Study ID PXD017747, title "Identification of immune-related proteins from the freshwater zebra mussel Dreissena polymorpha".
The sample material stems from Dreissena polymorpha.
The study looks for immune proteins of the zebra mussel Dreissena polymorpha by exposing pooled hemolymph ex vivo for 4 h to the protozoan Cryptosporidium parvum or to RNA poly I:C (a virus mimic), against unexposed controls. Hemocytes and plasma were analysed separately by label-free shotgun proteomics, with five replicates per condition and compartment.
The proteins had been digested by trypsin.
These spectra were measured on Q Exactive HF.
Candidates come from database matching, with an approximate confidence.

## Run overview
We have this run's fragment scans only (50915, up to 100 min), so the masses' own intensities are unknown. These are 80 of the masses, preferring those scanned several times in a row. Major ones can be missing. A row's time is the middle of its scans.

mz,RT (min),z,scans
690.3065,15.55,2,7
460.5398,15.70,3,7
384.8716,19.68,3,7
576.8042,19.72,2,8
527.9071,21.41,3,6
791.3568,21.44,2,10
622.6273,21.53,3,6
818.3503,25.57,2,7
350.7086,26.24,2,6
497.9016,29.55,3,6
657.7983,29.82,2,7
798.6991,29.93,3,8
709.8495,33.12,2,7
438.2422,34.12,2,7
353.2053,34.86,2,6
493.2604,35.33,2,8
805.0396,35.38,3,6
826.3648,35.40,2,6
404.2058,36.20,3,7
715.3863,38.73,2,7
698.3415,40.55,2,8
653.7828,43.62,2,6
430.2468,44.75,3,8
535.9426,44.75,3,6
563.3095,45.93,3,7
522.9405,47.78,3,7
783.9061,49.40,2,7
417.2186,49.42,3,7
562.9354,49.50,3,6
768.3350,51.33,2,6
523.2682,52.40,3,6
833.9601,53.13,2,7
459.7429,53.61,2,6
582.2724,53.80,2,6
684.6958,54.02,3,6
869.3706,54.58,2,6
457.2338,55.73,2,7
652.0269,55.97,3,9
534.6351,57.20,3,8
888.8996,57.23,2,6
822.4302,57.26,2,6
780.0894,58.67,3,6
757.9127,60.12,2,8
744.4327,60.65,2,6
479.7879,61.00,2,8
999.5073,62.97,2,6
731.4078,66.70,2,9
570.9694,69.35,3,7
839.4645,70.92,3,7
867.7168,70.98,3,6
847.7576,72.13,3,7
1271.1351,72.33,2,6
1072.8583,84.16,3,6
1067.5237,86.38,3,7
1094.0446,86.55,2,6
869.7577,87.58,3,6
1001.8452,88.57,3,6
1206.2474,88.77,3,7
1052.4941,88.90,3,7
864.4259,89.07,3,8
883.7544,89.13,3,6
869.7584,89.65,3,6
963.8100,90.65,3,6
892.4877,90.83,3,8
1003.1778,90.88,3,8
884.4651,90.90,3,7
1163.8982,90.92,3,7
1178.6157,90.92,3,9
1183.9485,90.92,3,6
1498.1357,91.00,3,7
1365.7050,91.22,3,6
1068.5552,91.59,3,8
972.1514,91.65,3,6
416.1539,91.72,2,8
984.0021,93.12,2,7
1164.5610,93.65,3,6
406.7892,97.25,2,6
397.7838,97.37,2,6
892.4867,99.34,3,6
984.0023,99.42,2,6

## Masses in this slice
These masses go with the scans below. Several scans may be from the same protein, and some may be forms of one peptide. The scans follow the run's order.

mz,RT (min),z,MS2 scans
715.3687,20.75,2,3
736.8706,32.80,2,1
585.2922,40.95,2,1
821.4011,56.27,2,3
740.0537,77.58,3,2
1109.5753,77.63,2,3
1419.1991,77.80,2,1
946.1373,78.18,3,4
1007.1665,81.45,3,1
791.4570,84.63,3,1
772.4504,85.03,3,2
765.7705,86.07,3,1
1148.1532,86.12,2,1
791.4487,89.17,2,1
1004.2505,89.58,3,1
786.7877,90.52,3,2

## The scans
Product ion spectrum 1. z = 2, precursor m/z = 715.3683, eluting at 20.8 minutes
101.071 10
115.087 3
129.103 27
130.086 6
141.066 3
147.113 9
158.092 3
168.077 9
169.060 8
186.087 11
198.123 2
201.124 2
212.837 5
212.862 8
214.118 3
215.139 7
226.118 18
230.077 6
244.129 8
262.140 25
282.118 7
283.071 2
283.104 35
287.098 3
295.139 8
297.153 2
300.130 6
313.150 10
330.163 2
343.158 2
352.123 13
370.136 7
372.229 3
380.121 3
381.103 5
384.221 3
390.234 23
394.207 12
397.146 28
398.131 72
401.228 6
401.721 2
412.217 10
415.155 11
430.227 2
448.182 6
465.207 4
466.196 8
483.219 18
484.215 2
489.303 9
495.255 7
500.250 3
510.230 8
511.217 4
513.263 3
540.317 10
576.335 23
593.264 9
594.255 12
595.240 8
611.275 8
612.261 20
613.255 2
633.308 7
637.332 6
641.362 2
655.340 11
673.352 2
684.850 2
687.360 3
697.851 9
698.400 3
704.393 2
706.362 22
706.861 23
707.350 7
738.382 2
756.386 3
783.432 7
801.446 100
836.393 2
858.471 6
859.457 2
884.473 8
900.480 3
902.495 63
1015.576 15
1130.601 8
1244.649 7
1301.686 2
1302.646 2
Plausible peptides:
#1 QGNDITPQSVKDK [0.99]
From: Uncharacterized protein (DPMN_108715, A0A9D4K9F4)
Peaks accounted for: y1 = 147.113, y2 = 262.140, y3 = 390.234, y4 = 489.303, y5 = 576.335, y6 = 704.393, y7 = 801.446, y7(2+) = 401.228, y8 = 902.495, y9 = 1015.576, y10 = 1130.601, y11 = 1244.649, b2 = 186.087, b3 = 300.130, b4 = 415.155, y1-H2O = 129.103, y1-NH3 = 130.086, y2-H2O = 244.129, y6-NH3 = 687.360, y7-H2O = 783.432, b2-H2O = 168.077, b2-NH3 = 169.060, b3-H2O = 282.118, b3-NH3 = 283.104, b4-H2O = 397.146, b4-NH3 = 398.131, b5-H2O = 510.230, b5-NH3 = 511.217, b6-H2O = 611.275, b6-NH3 = 612.261, b8-H2O = 836.393, b12-H2O(2+) = 633.308, a1 = 101.071, a2 = 158.092, precursor-H2O(2+) = 706.362, precursor-NH3(2+) = 706.861, internal PQ-CO = 198.123, internal IT = 215.139, internal PQ = 226.118, internal ND = 230.077, internal GND = 287.098, internal PQS-H2O = 295.139, internal PQS = 313.150, internal DIT = 330.163, internal PQSV = 412.217, internal SVKD = 430.227, internal PQSVK = 540.317, internal PQSVKD = 655.340

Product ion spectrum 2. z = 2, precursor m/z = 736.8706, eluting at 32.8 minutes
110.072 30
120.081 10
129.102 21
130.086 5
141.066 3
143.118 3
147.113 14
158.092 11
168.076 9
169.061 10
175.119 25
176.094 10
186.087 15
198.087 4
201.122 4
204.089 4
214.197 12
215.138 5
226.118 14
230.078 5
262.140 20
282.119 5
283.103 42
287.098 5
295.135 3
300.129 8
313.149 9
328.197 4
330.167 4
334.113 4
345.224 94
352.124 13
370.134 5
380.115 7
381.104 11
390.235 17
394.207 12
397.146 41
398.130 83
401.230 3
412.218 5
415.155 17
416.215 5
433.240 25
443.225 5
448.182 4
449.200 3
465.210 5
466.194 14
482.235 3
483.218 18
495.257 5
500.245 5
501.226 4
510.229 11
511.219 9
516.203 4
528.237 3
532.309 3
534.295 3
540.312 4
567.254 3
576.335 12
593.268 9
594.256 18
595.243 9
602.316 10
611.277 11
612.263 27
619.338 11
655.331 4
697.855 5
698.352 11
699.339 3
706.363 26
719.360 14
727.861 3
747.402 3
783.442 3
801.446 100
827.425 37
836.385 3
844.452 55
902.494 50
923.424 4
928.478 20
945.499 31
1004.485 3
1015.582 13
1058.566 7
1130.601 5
Compared with scan 1, the neutral mass is about 43.00 Da heavier. Shared peaks include scan 1's b2, b3, b4, y1 and y2. Moved by the same mass: scan 1's y3 to 433.240, y4 to 532.309, y5 to 619.338, y6 to 747.402, y7 to 844.452.
Plausible peptides:
#1 QGNDITPQSVK(carb)DK [0.90]
From: Uncharacterized protein (DPMN_108715, A0A9D4K9F4)
Peaks accounted for: y1 = 147.113, y2 = 262.140, y3 = 433.240, y4 = 532.309, y5 = 619.338, y6 = 747.402, y7 = 844.452, y8 = 945.499, b2 = 186.087, b3 = 300.129, b4 = 415.155, b5 = 528.237, y1-H2O = 129.102, y1-NH3 = 130.086, y3-NH3 = 416.215, y5-NH3 = 602.316, y7-NH3 = 827.425, y8-NH3 = 928.478, b2-H2O = 168.076, b2-NH3 = 169.061, b3-H2O = 282.119, b3-NH3 = 283.103, b4-H2O = 397.146, b4-NH3 = 398.130, b5-H2O = 510.229, b5-NH3 = 511.219, b6-H2O = 611.277, b6-NH3 = 612.263, b8-H2O = 836.385, b9-H2O = 923.424, a2 = 158.092, a5 = 500.245, precursor-H2O(2+) = 727.861, internal IT = 215.138, internal PQ = 226.118, internal ND = 230.078, internal GND = 287.098, internal PQS = 313.149, internal DIT = 330.167, internal PQSV = 412.218

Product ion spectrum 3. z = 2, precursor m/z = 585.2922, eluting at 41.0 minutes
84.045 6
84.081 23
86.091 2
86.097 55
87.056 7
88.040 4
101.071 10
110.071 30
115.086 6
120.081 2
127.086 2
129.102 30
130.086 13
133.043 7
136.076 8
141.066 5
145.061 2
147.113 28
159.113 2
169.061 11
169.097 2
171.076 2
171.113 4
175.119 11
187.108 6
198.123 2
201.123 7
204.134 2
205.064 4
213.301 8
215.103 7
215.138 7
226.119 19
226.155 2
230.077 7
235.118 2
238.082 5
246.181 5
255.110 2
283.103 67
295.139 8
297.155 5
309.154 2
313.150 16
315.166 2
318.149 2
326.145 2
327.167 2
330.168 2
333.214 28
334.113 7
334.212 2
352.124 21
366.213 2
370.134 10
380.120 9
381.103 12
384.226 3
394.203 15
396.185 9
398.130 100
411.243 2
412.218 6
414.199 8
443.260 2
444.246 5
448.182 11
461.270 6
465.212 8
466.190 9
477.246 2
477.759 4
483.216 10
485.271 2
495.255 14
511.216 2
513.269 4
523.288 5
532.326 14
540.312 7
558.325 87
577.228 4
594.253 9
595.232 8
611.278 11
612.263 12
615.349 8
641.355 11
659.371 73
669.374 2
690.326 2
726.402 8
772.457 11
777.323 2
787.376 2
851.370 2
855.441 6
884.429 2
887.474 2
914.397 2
Plausible peptides:
#1 (pyro)-QGNDITPQSVK [0.99]
From: Uncharacterized protein (DPMN_108715, A0A9D4K9F4)
Peaks accounted for: y1 = 147.113, y2 = 246.181, y3 = 333.214, y4 = 461.270, y5 = 558.325, y6 = 659.371, y7 = 772.457, y8(2+) = 444.246, b2 = 169.061, b3 = 283.103, b4 = 398.130, b5 = 511.216, b6 = 612.263, y1-H2O = 129.102, y1-NH3 = 130.086, y4-H2O = 443.260, y5-H2O = 540.312, y6-H2O = 641.355, b4-H2O = 380.120, b4-NH3 = 381.103, b6-H2O = 594.253, b6-NH3 = 595.232, a1 = 84.045, a2 = 141.066, a3 = 255.110, a4 = 370.134, a5 = 483.216, internal SV-CO = 159.113, internal SV-H2O = 169.097, internal SV = 187.108, internal PQ-CO = 198.123, internal IT = 215.138, internal PQ = 226.119, internal ND = 230.077, internal PQS-H2O = 295.139, internal QSV-H2O = 297.155, internal TPQ-H2O = 309.154, internal PQS = 313.150, internal QSV = 315.166, internal TPQ = 327.167, internal DIT = 330.168, internal PQSV = 412.218, internal TPQS = 414.199, immonium K-NH3 = 84.081, immonium L/I = 86.097, immonium N = 87.056, immonium D = 88.040, immonium Q = 101.071

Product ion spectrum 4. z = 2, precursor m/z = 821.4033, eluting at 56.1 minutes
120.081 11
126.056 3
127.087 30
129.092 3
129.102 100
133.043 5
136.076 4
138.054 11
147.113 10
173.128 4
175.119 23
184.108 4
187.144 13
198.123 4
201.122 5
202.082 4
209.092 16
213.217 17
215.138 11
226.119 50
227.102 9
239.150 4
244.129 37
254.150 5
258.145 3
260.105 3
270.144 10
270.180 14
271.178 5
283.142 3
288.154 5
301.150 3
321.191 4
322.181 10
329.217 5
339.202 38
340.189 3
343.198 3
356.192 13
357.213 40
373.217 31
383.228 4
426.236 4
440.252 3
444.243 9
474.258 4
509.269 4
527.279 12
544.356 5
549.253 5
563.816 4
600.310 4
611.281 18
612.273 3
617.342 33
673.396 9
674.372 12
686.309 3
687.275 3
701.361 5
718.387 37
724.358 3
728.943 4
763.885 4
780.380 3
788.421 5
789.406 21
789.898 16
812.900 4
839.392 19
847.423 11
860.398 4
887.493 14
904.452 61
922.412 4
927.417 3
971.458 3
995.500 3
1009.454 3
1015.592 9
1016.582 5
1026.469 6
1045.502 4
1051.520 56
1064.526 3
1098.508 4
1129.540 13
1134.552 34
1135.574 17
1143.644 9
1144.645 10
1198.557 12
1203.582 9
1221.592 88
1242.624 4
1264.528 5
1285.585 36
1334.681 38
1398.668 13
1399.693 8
Plausible peptides:
#1 DKLSM(ox)FGETPFPTR [0.99]
From: Uncharacterized protein (DPMN_108715, A0A9D4K9F4)
Peaks accounted for: y1 = 175.119, y3 = 373.217, y5 = 617.342, y6 = 718.387, y7 = 847.423, y8 = 904.452, y9 = 1051.520, y10 = 1198.557, y11 = 1285.585, y12 = 1398.668, y13(2+) = 763.885, b2 = 244.129, b3 = 357.213, b4 = 444.243, y3-NH3 = 356.192, y5-NH3 = 600.310, y6-NH3 = 701.361, y10-CH4SO = 1134.552, y11-CH4SO = 1221.592, y12-CH4SO = 1334.681, b2-H2O = 226.119, b2-NH3 = 227.102, b3-H2O = 339.202, b3-NH3 = 340.189, b4-H2O = 426.236, b5-CH4SO = 527.279, a3 = 329.217, precursor-CH4SO(2+) = 789.406, internal LS-CO = 173.128, internal LS = 201.122, immonium F = 120.081

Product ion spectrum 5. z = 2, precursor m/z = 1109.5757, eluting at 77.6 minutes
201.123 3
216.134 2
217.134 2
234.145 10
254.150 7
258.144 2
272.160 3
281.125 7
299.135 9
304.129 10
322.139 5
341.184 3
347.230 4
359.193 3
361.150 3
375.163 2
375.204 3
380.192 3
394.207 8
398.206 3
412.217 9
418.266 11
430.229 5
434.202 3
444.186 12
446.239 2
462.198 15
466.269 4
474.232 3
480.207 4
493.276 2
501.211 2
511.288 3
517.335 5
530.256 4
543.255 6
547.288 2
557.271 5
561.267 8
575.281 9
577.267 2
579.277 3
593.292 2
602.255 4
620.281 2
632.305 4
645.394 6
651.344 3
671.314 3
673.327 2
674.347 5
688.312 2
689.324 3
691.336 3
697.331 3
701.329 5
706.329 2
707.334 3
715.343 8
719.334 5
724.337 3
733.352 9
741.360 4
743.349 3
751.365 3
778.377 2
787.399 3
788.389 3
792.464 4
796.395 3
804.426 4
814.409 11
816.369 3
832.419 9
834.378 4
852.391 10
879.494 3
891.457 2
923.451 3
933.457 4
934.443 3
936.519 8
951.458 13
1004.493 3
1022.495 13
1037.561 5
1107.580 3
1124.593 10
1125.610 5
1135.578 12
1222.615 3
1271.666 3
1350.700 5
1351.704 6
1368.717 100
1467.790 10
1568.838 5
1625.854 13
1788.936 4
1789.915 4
Plausible peptides:
#1 GTISAYGTVPFSTGSFQVAISK [0.99]
From: Uncharacterized protein (DPMN_108715, A0A9D4K9F4)
Peaks accounted for: y2 = 234.145, y3 = 347.230, y4 = 418.266, y5 = 517.335, y6 = 645.394, y7 = 792.464, y8 = 879.494, y9 = 936.519, y10 = 1037.561, y11 = 1124.593, y12 = 1271.666, y13 = 1368.717, y14 = 1467.790, y15 = 1568.838, y16 = 1625.854, y17 = 1788.936, b3 = 272.160, b4 = 359.193, b5 = 430.229, b6 = 593.292, b8 = 751.365, y2-H2O = 216.134, y11-NH3 = 1107.580, y13-H2O = 1350.700, y13-NH3 = 1351.704, y16-H2O(2+) = 804.426, b3-H2O = 254.150, b4-H2O = 341.184, b5-H2O = 412.217, b6-H2O = 575.281, b7-H2O = 632.305, b8-H2O = 733.352, b9-H2O = 832.419, internal IS = 201.123, internal GTV = 258.144, internal SAY-H2O = 304.129, internal SAY = 322.139, internal FQV = 375.204, internal FQVA = 446.239

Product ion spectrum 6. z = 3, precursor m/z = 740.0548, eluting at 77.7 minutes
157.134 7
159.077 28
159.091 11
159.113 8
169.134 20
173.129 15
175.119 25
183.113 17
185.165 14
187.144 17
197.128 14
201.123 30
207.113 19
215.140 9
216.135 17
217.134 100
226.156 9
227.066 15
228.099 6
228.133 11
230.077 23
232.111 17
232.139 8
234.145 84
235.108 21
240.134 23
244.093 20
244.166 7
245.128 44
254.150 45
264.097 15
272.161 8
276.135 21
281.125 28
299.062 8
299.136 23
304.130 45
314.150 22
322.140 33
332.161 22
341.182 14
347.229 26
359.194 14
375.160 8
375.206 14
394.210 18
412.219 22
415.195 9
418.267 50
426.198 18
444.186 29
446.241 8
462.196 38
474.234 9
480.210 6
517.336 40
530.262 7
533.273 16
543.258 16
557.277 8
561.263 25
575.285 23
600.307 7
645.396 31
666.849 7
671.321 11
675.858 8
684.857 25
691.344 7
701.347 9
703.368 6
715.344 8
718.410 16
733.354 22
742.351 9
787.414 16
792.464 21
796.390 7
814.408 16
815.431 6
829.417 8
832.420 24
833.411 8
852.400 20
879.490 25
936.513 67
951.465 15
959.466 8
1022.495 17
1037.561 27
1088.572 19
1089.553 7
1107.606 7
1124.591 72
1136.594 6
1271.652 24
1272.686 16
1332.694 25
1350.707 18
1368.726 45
Same neutral mass as scan 5, in a different charge state and at about the same time. The peaks in common include that scan's y6, y7, y8, y9, y10, y11, y12 and y13.
Plausible peptides:
#1 GTISAYGTVPFSTGSFQVAISK [0.99]
From: Uncharacterized protein (DPMN_108715, A0A9D4K9F4)
Peaks accounted for: y2 = 234.145, y3 = 347.229, y4 = 418.267, y5 = 517.336, y6 = 645.396, y7 = 792.464, y8 = 879.490, y9 = 936.513, y10 = 1037.561, y11 = 1124.591, y12 = 1271.652, y13 = 1368.726, y13(2+) = 684.857, b2 = 159.077, b3 = 272.161, b4 = 359.194, y2-H2O = 216.135, y4-NH3(2+) = 201.123, y13-H2O = 1350.707, y13-H2O(2+) = 675.858, b3-H2O = 254.150, b4-H2O = 341.182, b5-H2O = 412.219, b6-H2O = 575.285, b8-H2O = 733.354, b9-H2O = 832.420, a3 = 244.166, internal VP-CO = 169.134, internal TI-CO = 187.144, internal VP = 197.128, internal AY-CO = 207.113, internal TI = 215.140, internal PF-CO = 217.134, internal QV = 228.133, internal AY = 235.108, internal PF = 245.128, internal FQ = 276.135, internal SAY-H2O = 304.130, internal PFS-H2O = 314.150, internal SAY = 322.140, internal PFS = 332.161, internal FQV = 375.206, internal FQVA = 446.241

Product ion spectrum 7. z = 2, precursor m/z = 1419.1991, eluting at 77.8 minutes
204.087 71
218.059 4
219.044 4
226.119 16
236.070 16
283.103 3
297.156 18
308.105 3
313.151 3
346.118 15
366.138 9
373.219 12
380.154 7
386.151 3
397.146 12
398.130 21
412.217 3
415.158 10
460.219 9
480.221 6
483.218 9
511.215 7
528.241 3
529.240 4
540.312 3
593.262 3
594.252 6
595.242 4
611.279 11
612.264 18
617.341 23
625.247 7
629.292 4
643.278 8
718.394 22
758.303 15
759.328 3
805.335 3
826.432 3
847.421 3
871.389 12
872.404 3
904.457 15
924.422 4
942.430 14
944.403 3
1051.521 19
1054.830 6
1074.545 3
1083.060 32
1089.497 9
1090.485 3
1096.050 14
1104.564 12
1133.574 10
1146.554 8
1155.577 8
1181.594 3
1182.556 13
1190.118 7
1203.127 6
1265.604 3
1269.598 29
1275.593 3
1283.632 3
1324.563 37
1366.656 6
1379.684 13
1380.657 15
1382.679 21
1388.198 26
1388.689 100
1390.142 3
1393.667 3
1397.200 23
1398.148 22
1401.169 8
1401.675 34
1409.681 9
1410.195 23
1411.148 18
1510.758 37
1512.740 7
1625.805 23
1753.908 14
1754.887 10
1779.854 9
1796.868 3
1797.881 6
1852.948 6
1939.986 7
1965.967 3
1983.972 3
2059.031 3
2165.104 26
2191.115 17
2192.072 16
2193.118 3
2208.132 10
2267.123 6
Compared with scan 4, the neutral mass is about 1195.59 Da heavier. Shared peaks include that scan's y3, y5, y6, y7, y8 and y9.
Plausible peptides:
#1 QGNDITPQSVKDKLS(fo)M(ox)FGETPFPTR [0.75]
#2 QGNDITPQSVKDK(fo)LSM(ox)FGETPFPTR [0.10]
Positional isomers that this scan does not fully resolve.
From: Uncharacterized protein (DPMN_108715, A0A9D4K9F4)
Peaks accounted for under the best match: y3 = 373.219, y5 = 617.341, y6 = 718.394, y7 = 847.421, y8 = 904.457, y9 = 1051.521, y15 = 1797.881, y17 = 1983.972, y20(2+) = 1155.577, b4 = 415.158, b5 = 528.241, b6 = 629.292, b12 = 1283.632, y15-H2O = 1779.854, y17-H2O = 1965.967, y19-H2O = 2191.115, y19-NH3 = 2192.072, y19-H2O(2+) = 1096.050, y20-H2O(2+) = 1146.554, y21-H2O(2+) = 1203.127, b3-NH3 = 283.103, b4-H2O = 397.146, b4-NH3 = 398.130, b5-NH3 = 511.215, b6-H2O = 611.279, b6-NH3 = 612.264, b9-NH3 = 924.422, b12-H2O = 1265.604, precursor-H2O(2+) = 1410.195, internal PQS = 313.151, internal PQSV = 412.217, internal PQSVK = 540.312

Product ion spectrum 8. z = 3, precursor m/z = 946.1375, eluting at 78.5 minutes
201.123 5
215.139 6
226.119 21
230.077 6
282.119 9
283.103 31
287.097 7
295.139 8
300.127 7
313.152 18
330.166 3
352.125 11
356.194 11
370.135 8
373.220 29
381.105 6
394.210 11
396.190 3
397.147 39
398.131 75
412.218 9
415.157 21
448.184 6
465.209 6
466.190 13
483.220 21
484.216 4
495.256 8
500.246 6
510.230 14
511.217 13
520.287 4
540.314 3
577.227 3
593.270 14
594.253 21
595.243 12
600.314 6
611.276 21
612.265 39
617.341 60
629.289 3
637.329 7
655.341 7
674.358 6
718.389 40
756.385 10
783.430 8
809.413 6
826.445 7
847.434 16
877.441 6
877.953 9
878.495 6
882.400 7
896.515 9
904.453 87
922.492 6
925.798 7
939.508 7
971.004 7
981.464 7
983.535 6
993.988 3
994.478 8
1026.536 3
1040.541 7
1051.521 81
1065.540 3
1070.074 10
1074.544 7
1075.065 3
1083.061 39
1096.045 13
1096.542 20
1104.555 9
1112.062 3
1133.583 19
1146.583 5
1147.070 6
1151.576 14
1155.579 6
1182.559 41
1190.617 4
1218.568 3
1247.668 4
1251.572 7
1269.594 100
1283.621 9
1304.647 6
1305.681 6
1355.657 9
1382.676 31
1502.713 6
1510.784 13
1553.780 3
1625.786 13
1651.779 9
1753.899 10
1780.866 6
Plausible peptides: none found

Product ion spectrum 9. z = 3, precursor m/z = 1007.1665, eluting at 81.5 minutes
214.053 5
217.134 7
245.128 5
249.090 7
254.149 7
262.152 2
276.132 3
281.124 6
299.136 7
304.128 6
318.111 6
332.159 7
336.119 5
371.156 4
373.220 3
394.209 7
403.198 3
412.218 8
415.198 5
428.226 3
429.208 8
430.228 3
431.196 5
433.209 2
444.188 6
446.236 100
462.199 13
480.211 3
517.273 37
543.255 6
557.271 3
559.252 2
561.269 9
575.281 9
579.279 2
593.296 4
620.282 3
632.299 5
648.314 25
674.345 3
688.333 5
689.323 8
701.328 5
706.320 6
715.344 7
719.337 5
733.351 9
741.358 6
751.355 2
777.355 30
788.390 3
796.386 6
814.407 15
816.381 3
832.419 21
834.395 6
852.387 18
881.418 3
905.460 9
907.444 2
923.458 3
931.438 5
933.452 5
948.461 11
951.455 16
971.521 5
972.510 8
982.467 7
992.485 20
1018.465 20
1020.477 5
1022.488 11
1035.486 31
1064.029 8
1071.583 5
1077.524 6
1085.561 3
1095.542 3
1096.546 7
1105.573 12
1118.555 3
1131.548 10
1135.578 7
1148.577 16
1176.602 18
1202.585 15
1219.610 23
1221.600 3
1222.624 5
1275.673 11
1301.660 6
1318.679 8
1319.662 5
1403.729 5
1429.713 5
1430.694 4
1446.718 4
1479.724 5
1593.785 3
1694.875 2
Relative to scan 6, this peptide measures about 801.34 Da heavier. Moved by the same mass: scan 6's y2 to 1035.486 (y9 here), y3 to 1148.577 (y10 here), y4 to 1219.610 (y11 here), y5 to 1318.679 (y12 here), y6 to 1446.718 (y13 here).
Plausible peptides:
#1 GTISAYGTVPFSTGSFQVAISK(carb)EMAPSSR [0.90]
From: Uncharacterized protein (DPMN_108715, A0A9D4K9F4)
Peaks accounted for: y2 = 262.152, y4 = 446.236, y5 = 517.273, y6 = 648.314, y7 = 777.355, y8 = 948.461, y9 = 1035.486, y10 = 1148.577, y11 = 1219.610, y12 = 1318.679, y13 = 1446.718, y14 = 1593.785, b5 = 430.228, b6 = 593.296, b8 = 751.355, y2-NH3 = 245.128, y3-NH3 = 332.159, y4-H2O = 428.226, y4-NH3 = 429.208, y8-NH3 = 931.438, y9-NH3 = 1018.465, y10-NH3 = 1131.548, y11-NH3 = 1202.585, y12-NH3 = 1301.660, y13-NH3 = 1429.713, y14-H2O(2+) = 788.390, y22-H2O(2+) = 1176.602, b3-H2O = 254.149, b5-H2O = 412.218, b6-H2O = 575.281, b7-H2O = 632.299, b8-H2O = 733.351, b9-H2O = 832.419, internal FQ = 276.132, internal PFST = 433.209

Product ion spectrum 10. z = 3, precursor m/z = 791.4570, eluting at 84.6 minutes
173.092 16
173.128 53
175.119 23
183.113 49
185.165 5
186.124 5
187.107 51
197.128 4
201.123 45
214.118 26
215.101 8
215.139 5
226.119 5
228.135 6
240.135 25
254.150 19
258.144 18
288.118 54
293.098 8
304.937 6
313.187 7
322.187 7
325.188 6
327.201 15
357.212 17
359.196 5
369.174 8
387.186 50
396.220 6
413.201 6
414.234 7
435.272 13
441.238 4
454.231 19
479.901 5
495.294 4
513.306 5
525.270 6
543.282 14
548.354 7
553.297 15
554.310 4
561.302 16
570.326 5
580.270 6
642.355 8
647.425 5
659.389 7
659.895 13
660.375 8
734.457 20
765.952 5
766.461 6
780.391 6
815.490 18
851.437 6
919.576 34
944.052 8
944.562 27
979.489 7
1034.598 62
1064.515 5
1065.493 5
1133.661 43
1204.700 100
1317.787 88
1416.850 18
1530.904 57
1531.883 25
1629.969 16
Plausible peptides:
#1 VTADVGSLVNVLAVDK(cam)SVLLFR [0.90]
From: Uncharacterized protein (DPMN_108715, A0A9D4K9F4)
Peaks accounted for: y1 = 175.119, y2 = 322.187, y3 = 435.272, y4 = 548.354, y5 = 647.425, y6 = 734.457, y7 = 919.576, y8 = 1034.598, y9 = 1133.661, y10 = 1204.700, y11 = 1317.787, y11(2+) = 659.389, y12 = 1416.850, y13 = 1530.904, y13(2+) = 765.952, y14 = 1629.969, y14(2+) = 815.490, y17(2+) = 944.052, b2 = 201.123, b4 = 387.186, b6 = 543.282, b2-H2O = 183.113, b3-H2O = 254.150, b4-H2O = 369.174, b6-H2O = 525.270, a2 = 173.128, internal TA = 173.092, internal VN-CO = 186.124, internal SV = 187.107, internal VN = 214.118, internal DV = 215.101, internal GSL-H2O = 240.135, internal GSL = 258.144, internal TAD = 288.118, internal VNV = 313.187, internal LVN = 327.201, internal VGSL = 357.212, internal SLVN = 414.234

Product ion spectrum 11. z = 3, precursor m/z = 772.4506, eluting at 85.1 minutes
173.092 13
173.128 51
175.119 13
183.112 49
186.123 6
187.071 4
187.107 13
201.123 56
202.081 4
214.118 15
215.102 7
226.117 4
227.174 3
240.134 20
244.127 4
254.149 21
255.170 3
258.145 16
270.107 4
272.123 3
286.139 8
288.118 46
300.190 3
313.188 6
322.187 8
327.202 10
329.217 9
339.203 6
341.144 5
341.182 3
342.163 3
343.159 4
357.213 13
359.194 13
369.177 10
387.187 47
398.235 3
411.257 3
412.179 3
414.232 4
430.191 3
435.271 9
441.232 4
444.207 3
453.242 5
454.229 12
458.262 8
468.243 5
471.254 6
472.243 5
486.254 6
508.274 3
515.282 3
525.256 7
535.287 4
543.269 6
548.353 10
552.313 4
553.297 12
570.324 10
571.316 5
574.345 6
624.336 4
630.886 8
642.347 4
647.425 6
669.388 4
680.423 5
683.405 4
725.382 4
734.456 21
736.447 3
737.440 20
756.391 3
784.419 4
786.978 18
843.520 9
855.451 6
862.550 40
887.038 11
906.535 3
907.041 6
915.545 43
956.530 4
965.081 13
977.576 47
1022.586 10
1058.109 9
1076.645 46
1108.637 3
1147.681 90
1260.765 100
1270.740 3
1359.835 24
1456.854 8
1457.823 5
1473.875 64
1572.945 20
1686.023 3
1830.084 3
Against scan 10, this peptide measures about 57.02 Da lighter. The peaks in common include that scan's b2, b4, y1, y2, y3, y4, y5 and y6. Shifted by that mass: that scan's b6 to 486.254 (b5 here), y7 to 862.550, y8 to 977.576, y9 to 1076.645, y10 to 1147.681.
Plausible peptides:
#1 VTADVGSLVNVLAVDKSVLLFR [0.99]
From: Uncharacterized protein (DPMN_108715, A0A9D4K9F4)
Peaks accounted for: y1 = 175.119, y2 = 322.187, y3 = 435.271, y4 = 548.353, y5 = 647.425, y6 = 734.456, y7 = 862.550, y8 = 977.576, y9 = 1076.645, y10 = 1147.681, y10(2+) = 574.345, y11 = 1260.765, y11(2+) = 630.886, y12 = 1359.835, y12(2+) = 680.423, y13 = 1473.875, y13(2+) = 737.440, y14 = 1572.945, y14(2+) = 786.978, y15 = 1686.023, y15(2+) = 843.520, y16(2+) = 887.038, y17 = 1830.084, y17(2+) = 915.545, y18(2+) = 965.081, y19(2+) = 1022.586, y20(2+) = 1058.109, y21(2+) = 1108.637, b2 = 201.123, b4 = 387.187, b5 = 486.254, y13-NH3 = 1456.854, y17-H2O(2+) = 906.535, b2-H2O = 183.112, b3-H2O = 254.149, b4-H2O = 369.177, b5-H2O = 468.243, b8-H2O = 725.382, a2 = 173.128, a4 = 359.194, a5 = 458.262, internal TA = 173.092, internal VN-CO = 186.123, internal AD = 187.071, internal SV = 187.107, internal VN = 214.118, internal DV = 215.102, internal LL = 227.174, internal GSL-H2O = 240.134, internal DK = 244.127, internal GSL = 258.145, internal TAD-H2O = 270.107, internal DVG = 272.123, internal ADV = 286.139, internal TAD = 288.118, internal SLV = 300.190, internal VNV = 313.188, internal LVN = 327.202, internal ADVG = 343.159, internal VGSL = 357.213, internal SLVN = 414.232, y17-H2O(2+) iso1 = 907.041

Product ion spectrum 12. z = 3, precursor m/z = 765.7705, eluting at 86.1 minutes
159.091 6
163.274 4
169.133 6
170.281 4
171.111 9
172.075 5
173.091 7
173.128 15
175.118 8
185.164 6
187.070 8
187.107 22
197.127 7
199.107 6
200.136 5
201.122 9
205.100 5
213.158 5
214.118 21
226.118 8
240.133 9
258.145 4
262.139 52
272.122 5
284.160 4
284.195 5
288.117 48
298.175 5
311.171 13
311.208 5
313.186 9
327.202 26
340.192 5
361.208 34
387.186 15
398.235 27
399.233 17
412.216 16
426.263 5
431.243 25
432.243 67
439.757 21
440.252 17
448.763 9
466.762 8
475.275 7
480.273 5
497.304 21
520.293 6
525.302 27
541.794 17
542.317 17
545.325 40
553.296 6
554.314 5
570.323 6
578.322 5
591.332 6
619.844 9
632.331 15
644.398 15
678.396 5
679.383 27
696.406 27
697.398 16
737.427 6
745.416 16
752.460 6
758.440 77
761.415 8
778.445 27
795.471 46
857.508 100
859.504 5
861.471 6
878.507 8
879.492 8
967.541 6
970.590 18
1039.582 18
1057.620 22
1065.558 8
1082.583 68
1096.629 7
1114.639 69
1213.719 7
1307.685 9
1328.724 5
Plausible peptides:
#1 TPVNLK(carb)VTADVGSLVNVLAVDK [0.90]
From: Uncharacterized protein (DPMN_108715, A0A9D4K9F4)
Peaks accounted for: y2 = 262.139, y3 = 361.208, y4 = 432.243, y5 = 545.325, y6 = 644.398, y7 = 758.440, y8 = 857.508, y9 = 970.590, y10 = 1057.620, y11 = 1114.639, y12 = 1213.719, y13 = 1328.724, b2 = 199.107, b3 = 298.175, b4 = 412.216, b5 = 525.302, b6 = 696.406, b7 = 795.471, b7(2+) = 398.235, b8(2+) = 448.763, b10 = 1082.583, b10(2+) = 541.794, b11(2+) = 591.332, b12(2+) = 619.844, y11-H2O = 1096.629, b6-H2O = 678.396, b6-NH3 = 679.383, b6-NH3(2+) = 340.192, b7-NH3 = 778.445, b8-H2O = 878.507, b8-NH3 = 879.492, b8-H2O(2+) = 439.757, b8-NH3(2+) = 440.252, b9-H2O(2+) = 475.275, b10-NH3 = 1065.558, b13-H2O = 1307.685, a2 = 171.111, a5 = 497.304, internal PV-CO = 169.133, internal TA = 173.091, internal VT-CO = 173.128, internal LV-CO = 185.164, internal AD = 187.070, internal PV = 197.127, internal VT = 201.122, internal LV = 213.158, internal VN = 214.118, internal GSL-H2O = 240.133, internal GSL = 258.145, internal DVG = 272.122, internal VLA = 284.195, internal TAD = 288.117, internal PVN = 311.171, internal VNV = 313.186, internal VNL = 327.202, internal VTAD = 387.186, internal NLK(carb) = 399.233

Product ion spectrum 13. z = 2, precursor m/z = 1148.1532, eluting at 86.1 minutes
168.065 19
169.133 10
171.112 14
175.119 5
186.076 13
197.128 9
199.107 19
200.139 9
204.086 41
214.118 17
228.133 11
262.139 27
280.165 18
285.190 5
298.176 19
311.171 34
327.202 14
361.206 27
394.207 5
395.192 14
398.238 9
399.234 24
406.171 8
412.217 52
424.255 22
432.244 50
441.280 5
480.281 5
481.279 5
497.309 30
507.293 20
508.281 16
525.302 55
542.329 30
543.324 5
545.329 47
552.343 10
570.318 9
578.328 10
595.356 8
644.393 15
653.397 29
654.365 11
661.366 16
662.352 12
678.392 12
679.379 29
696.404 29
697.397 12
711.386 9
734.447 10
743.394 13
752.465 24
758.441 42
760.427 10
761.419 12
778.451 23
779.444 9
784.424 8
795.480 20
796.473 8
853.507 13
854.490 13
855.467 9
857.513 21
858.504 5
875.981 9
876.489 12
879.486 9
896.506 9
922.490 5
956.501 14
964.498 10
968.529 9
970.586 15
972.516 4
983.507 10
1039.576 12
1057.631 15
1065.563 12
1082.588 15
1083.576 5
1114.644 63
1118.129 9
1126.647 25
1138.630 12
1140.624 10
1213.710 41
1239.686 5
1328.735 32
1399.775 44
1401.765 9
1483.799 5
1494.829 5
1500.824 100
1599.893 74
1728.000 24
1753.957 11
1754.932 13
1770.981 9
Same neutral mass as scan 12, at another charge and at about the same time. Recurring here: that scan's y6, y7, y8, y9, y10, y11, y12 and y13.
Plausible peptides:
#1 TPVNLK(carb)VTADVGSLVNVLAVDK [0.90]
From: Uncharacterized protein (DPMN_108715, A0A9D4K9F4)
Peaks accounted for: y2 = 262.139, y3 = 361.206, y4 = 432.244, y5 = 545.329, y6 = 644.393, y7 = 758.441, y8 = 857.513, y9 = 970.586, y10 = 1057.631, y11 = 1114.644, y12 = 1213.710, y13 = 1328.735, y14 = 1399.775, y15 = 1500.824, y16 = 1599.893, y17 = 1770.981, b2 = 199.107, b3 = 298.176, b4 = 412.217, b5 = 525.302, b6 = 696.404, b7 = 795.480, b8 = 896.506, b10 = 1082.588, b17(2+) = 875.981, y15-NH3 = 1483.799, y17-NH3 = 1753.957, b3-H2O = 280.165, b4-H2O = 394.207, b4-NH3 = 395.192, b5-H2O = 507.293, b5-NH3 = 508.281, b6-H2O = 678.392, b6-NH3 = 679.379, b7-NH3 = 778.451, b8-NH3 = 879.486, b10-NH3 = 1065.563, b14-NH3(2+) = 711.386, b15-H2O(2+) = 760.427, a2 = 171.112, a5 = 497.309, internal PV-CO = 169.133, internal PV = 197.128, internal NL-CO = 200.139, internal VN = 214.118, internal NL = 228.133, internal LK(carb) = 285.190, internal PVN = 311.171, internal VNL = 327.202, internal NVLA = 398.238, internal NLK(carb) = 399.234, internal PVNL = 424.255, internal PVNLK(carb) = 595.356, b17(2+) iso1 = 876.489

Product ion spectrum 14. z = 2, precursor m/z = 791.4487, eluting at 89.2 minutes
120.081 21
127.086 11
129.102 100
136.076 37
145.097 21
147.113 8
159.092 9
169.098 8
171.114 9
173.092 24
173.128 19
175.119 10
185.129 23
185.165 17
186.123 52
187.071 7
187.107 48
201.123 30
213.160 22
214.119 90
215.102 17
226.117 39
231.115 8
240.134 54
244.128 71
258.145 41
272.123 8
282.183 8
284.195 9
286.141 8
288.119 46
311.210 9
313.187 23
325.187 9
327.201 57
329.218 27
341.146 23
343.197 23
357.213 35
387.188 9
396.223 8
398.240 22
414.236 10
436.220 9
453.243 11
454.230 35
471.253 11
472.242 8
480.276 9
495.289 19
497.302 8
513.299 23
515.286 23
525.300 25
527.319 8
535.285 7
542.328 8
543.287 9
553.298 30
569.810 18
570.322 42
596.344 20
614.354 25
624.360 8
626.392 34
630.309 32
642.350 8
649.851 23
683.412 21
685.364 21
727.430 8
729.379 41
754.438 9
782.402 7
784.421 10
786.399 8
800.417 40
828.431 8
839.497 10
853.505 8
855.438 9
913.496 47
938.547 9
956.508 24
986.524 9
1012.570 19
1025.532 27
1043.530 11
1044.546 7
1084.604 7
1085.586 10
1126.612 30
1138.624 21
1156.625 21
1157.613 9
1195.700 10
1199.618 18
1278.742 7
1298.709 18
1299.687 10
Relative to scan 11, this peptide measures about 733.45 Da lighter. Recurring here: scan 11's b2 and b4. Moved by the same mass: that scan's y8 to 244.128 (y2 here), y9 to 343.197 (y3 here), y10 to 414.236 (y4 here), y11 to 527.319 (y5 here), y12 to 626.392 (y6 here).
Plausible peptides:
#1 VTADVGSLVNVLAVD(-h2o)K [0.70]
From: Uncharacterized protein (DPMN_108715, A0A9D4K9F4), if the peptide is right
Peaks accounted for: y1 = 147.113, y2 = 244.128, y3 = 343.197, y4 = 414.236, y5 = 527.319, y6 = 626.392, y8 = 839.497, y12 = 1195.700, b2 = 201.123, b4 = 387.188, b7 = 630.309, b10 = 956.508, y1-H2O = 129.102, y2-H2O = 226.117, y3-H2O = 325.187, y4-H2O = 396.223, a2 = 173.128

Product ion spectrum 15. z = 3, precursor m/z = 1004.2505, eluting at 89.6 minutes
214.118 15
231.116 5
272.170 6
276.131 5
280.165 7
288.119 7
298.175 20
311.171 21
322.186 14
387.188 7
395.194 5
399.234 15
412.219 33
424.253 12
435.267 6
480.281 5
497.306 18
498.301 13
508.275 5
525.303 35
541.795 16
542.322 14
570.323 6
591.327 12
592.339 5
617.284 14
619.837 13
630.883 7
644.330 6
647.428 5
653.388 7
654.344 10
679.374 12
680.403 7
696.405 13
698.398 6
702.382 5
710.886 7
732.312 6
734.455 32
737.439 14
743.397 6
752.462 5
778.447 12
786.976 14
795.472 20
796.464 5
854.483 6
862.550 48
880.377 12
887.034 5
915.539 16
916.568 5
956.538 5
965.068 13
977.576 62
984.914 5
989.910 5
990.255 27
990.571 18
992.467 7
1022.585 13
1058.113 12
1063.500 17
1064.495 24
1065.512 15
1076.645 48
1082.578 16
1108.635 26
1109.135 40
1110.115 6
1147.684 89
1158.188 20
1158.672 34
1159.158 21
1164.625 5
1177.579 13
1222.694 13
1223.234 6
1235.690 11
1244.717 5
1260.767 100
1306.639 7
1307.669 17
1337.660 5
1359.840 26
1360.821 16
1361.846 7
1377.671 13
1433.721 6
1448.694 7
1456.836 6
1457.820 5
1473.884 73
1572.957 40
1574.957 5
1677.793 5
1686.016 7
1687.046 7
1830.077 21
Against scan 13, this peptide measures about 715.44 Da heavier. The peaks in common include scan 13's b3, b4, b5, b6, b7 and b10. Moved by the same mass: that scan's y2 to 977.576 (y8 here), y3 to 1076.645 (y9 here), y4 to 1147.684 (y10 here), y5 to 1260.767 (y11 here), y6 to 1359.840 (y12 here).
Plausible peptides:
#1 TPVNLK(carb)VTADVGSLVNVLAVDKSVLLFR [0.90]
From: Uncharacterized protein (DPMN_108715, A0A9D4K9F4)
Peaks accounted for: y2 = 322.186, y3 = 435.267, y5 = 647.428, y6 = 734.455, y7 = 862.550, y8 = 977.576, y9 = 1076.645, y10 = 1147.684, y11 = 1260.767, y11(2+) = 630.883, y12 = 1359.840, y13 = 1473.884, y13(2+) = 737.439, y14 = 1572.957, y14(2+) = 786.976, y15 = 1686.016, y16(2+) = 887.034, y17 = 1830.077, y17(2+) = 915.539, y18(2+) = 965.068, y19(2+) = 1022.585, y20(2+) = 1058.113, y21(2+) = 1108.635, y22(2+) = 1158.188, b3 = 298.175, b4 = 412.219, b5 = 525.303, b6 = 696.405, b7 = 795.472, b10 = 1082.578, b10(2+) = 541.795, b11(2+) = 591.327, b12(2+) = 619.837, y8-H2O(2+) = 480.281, y13-NH3 = 1456.836, b3-H2O = 280.165, b4-NH3 = 395.194, b5-NH3 = 508.275, b6-NH3 = 679.374, b7-NH3 = 778.447, b11-NH3 = 1164.625, b13-H2O(2+) = 654.344, b14-H2O(2+) = 710.886, a5 = 497.306, internal VN = 214.118, internal TAD = 288.119, internal PVN = 311.171, internal VTAD = 387.188, internal NLK(carb) = 399.234, internal PVNL = 424.253, internal VNLK(carb) = 498.301, y21(2+) iso1 = 1109.135

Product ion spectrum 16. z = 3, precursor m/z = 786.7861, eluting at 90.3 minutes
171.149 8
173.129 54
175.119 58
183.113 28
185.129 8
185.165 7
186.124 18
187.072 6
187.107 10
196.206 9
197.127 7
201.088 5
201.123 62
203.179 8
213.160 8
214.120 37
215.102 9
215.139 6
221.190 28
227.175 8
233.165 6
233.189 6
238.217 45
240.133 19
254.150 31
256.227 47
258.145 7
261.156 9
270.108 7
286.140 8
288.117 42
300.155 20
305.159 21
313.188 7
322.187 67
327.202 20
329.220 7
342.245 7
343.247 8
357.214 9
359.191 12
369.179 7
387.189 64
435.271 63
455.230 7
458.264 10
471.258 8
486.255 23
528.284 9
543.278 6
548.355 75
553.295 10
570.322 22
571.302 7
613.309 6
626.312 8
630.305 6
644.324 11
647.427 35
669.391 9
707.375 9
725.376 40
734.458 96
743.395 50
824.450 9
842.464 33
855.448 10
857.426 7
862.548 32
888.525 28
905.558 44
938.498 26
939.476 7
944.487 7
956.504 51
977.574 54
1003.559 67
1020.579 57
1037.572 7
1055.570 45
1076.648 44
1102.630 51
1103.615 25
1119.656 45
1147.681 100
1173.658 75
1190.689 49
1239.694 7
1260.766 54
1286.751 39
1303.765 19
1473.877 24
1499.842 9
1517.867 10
Compared with scan 10, the neutral mass is about 14.01 Da lighter. The peaks in common include scan 10's b4, b6, y1, y2, y3, y4, y5 and y6. Shifted by that mass: that scan's y7 to 905.558, y8 to 1020.579, y9 to 1119.656, y10 to 1190.689, y11 to 1303.765.
Plausible peptides:
#1 VTADVGSLVNVLAVDK(carb)SVLLFR [0.90]
From: Uncharacterized protein (DPMN_108715, A0A9D4K9F4)
Peaks accounted for: y1 = 175.119, y2 = 322.187, y3 = 435.271, y4 = 548.355, y5 = 647.427, y6 = 734.458, y7 = 905.558, y8 = 1020.579, y9 = 1119.656, y10 = 1190.689, y11 = 1303.765, b2 = 201.123, b4 = 387.189, b5 = 486.255, b6 = 543.278, b7 = 630.305, b8 = 743.395, b9 = 842.464, b10 = 956.504, b11 = 1055.570, b13 = 1239.694, y2-NH3 = 305.159, y7-NH3 = 888.525, y8-NH3 = 1003.559, y9-NH3 = 1102.630, y10-NH3 = 1173.658, y11-NH3 = 1286.751, y13-NH3 = 1499.842, y18-H2O(2+) = 977.574, b2-H2O = 183.113, b3-H2O = 254.150, b4-H2O = 369.179, b8-H2O = 725.376, b9-H2O = 824.450, b10-H2O = 938.498, b10-NH3 = 939.476, b11-H2O = 1037.572, a2 = 173.129, a4 = 359.191, a5 = 458.264, internal LA = 185.129, internal LV-CO = 185.165, internal VN-CO = 186.124, internal AD = 187.072, internal SV = 187.107, internal LV = 213.160, internal VN = 214.120, internal DV = 215.102, internal LL = 227.175, internal GSL-H2O = 240.133, internal GSL = 258.145, internal TAD-H2O = 270.108, internal ADV = 286.140, internal TAD = 288.117, internal VNV = 313.188, internal LVN = 327.202, internal VGSL = 357.214

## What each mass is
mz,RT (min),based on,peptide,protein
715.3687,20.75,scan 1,QGNDITPQSVKDK,Uncharacterized protein (A0A9D4K9F4)
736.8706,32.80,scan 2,QGNDITPQSVK(carb)DK,Uncharacterized protein (A0A9D4K9F4)
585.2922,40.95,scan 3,(pyro)-QGNDITPQSVK,Uncharacterized protein (A0A9D4K9F4)
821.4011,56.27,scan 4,DKLSM(ox)FGETPFPTR,Uncharacterized protein (A0A9D4K9F4)
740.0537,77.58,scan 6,GTISAYGTVPFSTGSFQVAISK,Uncharacterized protein (A0A9D4K9F4)
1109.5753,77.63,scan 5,GTISAYGTVPFSTGSFQVAISK,Uncharacterized protein (A0A9D4K9F4)
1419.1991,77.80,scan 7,QGNDITPQSVKDKLS(fo)M(ox)FGETPFPTR (site uncertain),Uncharacterized protein (A0A9D4K9F4)
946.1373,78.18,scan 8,no label,-
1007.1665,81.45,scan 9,GTISAYGTVPFSTGSFQVAISK(carb)EMAPSSR,Uncharacterized protein (A0A9D4K9F4)
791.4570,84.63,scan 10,VTADVGSLVNVLAVDK(cam)SVLLFR,Uncharacterized protein (A0A9D4K9F4)
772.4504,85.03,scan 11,VTADVGSLVNVLAVDKSVLLFR,Uncharacterized protein (A0A9D4K9F4)
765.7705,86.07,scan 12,TPVNLK(carb)VTADVGSLVNVLAVDK,Uncharacterized protein (A0A9D4K9F4)
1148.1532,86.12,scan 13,TPVNLK(carb)VTADVGSLVNVLAVDK,Uncharacterized protein (A0A9D4K9F4)
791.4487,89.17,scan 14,VTADVGSLVNVLAVD(-h2o)K (uncertain),"Uncharacterized protein (A0A9D4K9F4), if the peptide is right"
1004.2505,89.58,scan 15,TPVNLK(carb)VTADVGSLVNVLAVDKSVLLFR,Uncharacterized protein (A0A9D4K9F4)
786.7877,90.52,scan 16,VTADVGSLVNVLAVDK(carb)SVLLFR,Uncharacterized protein (A0A9D4K9F4)

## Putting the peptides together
- Scans 1, 2, 3, 4, 5, 6, 7, 9, 10, 11, 12, 13, 15 and 16: 9 peptides of Uncharacterized protein (DPMN_108715, A0A9D4K9F4). These scans cover residues 549-577 and 619-671 of its 1146 residues. Scan 14 may belong here too.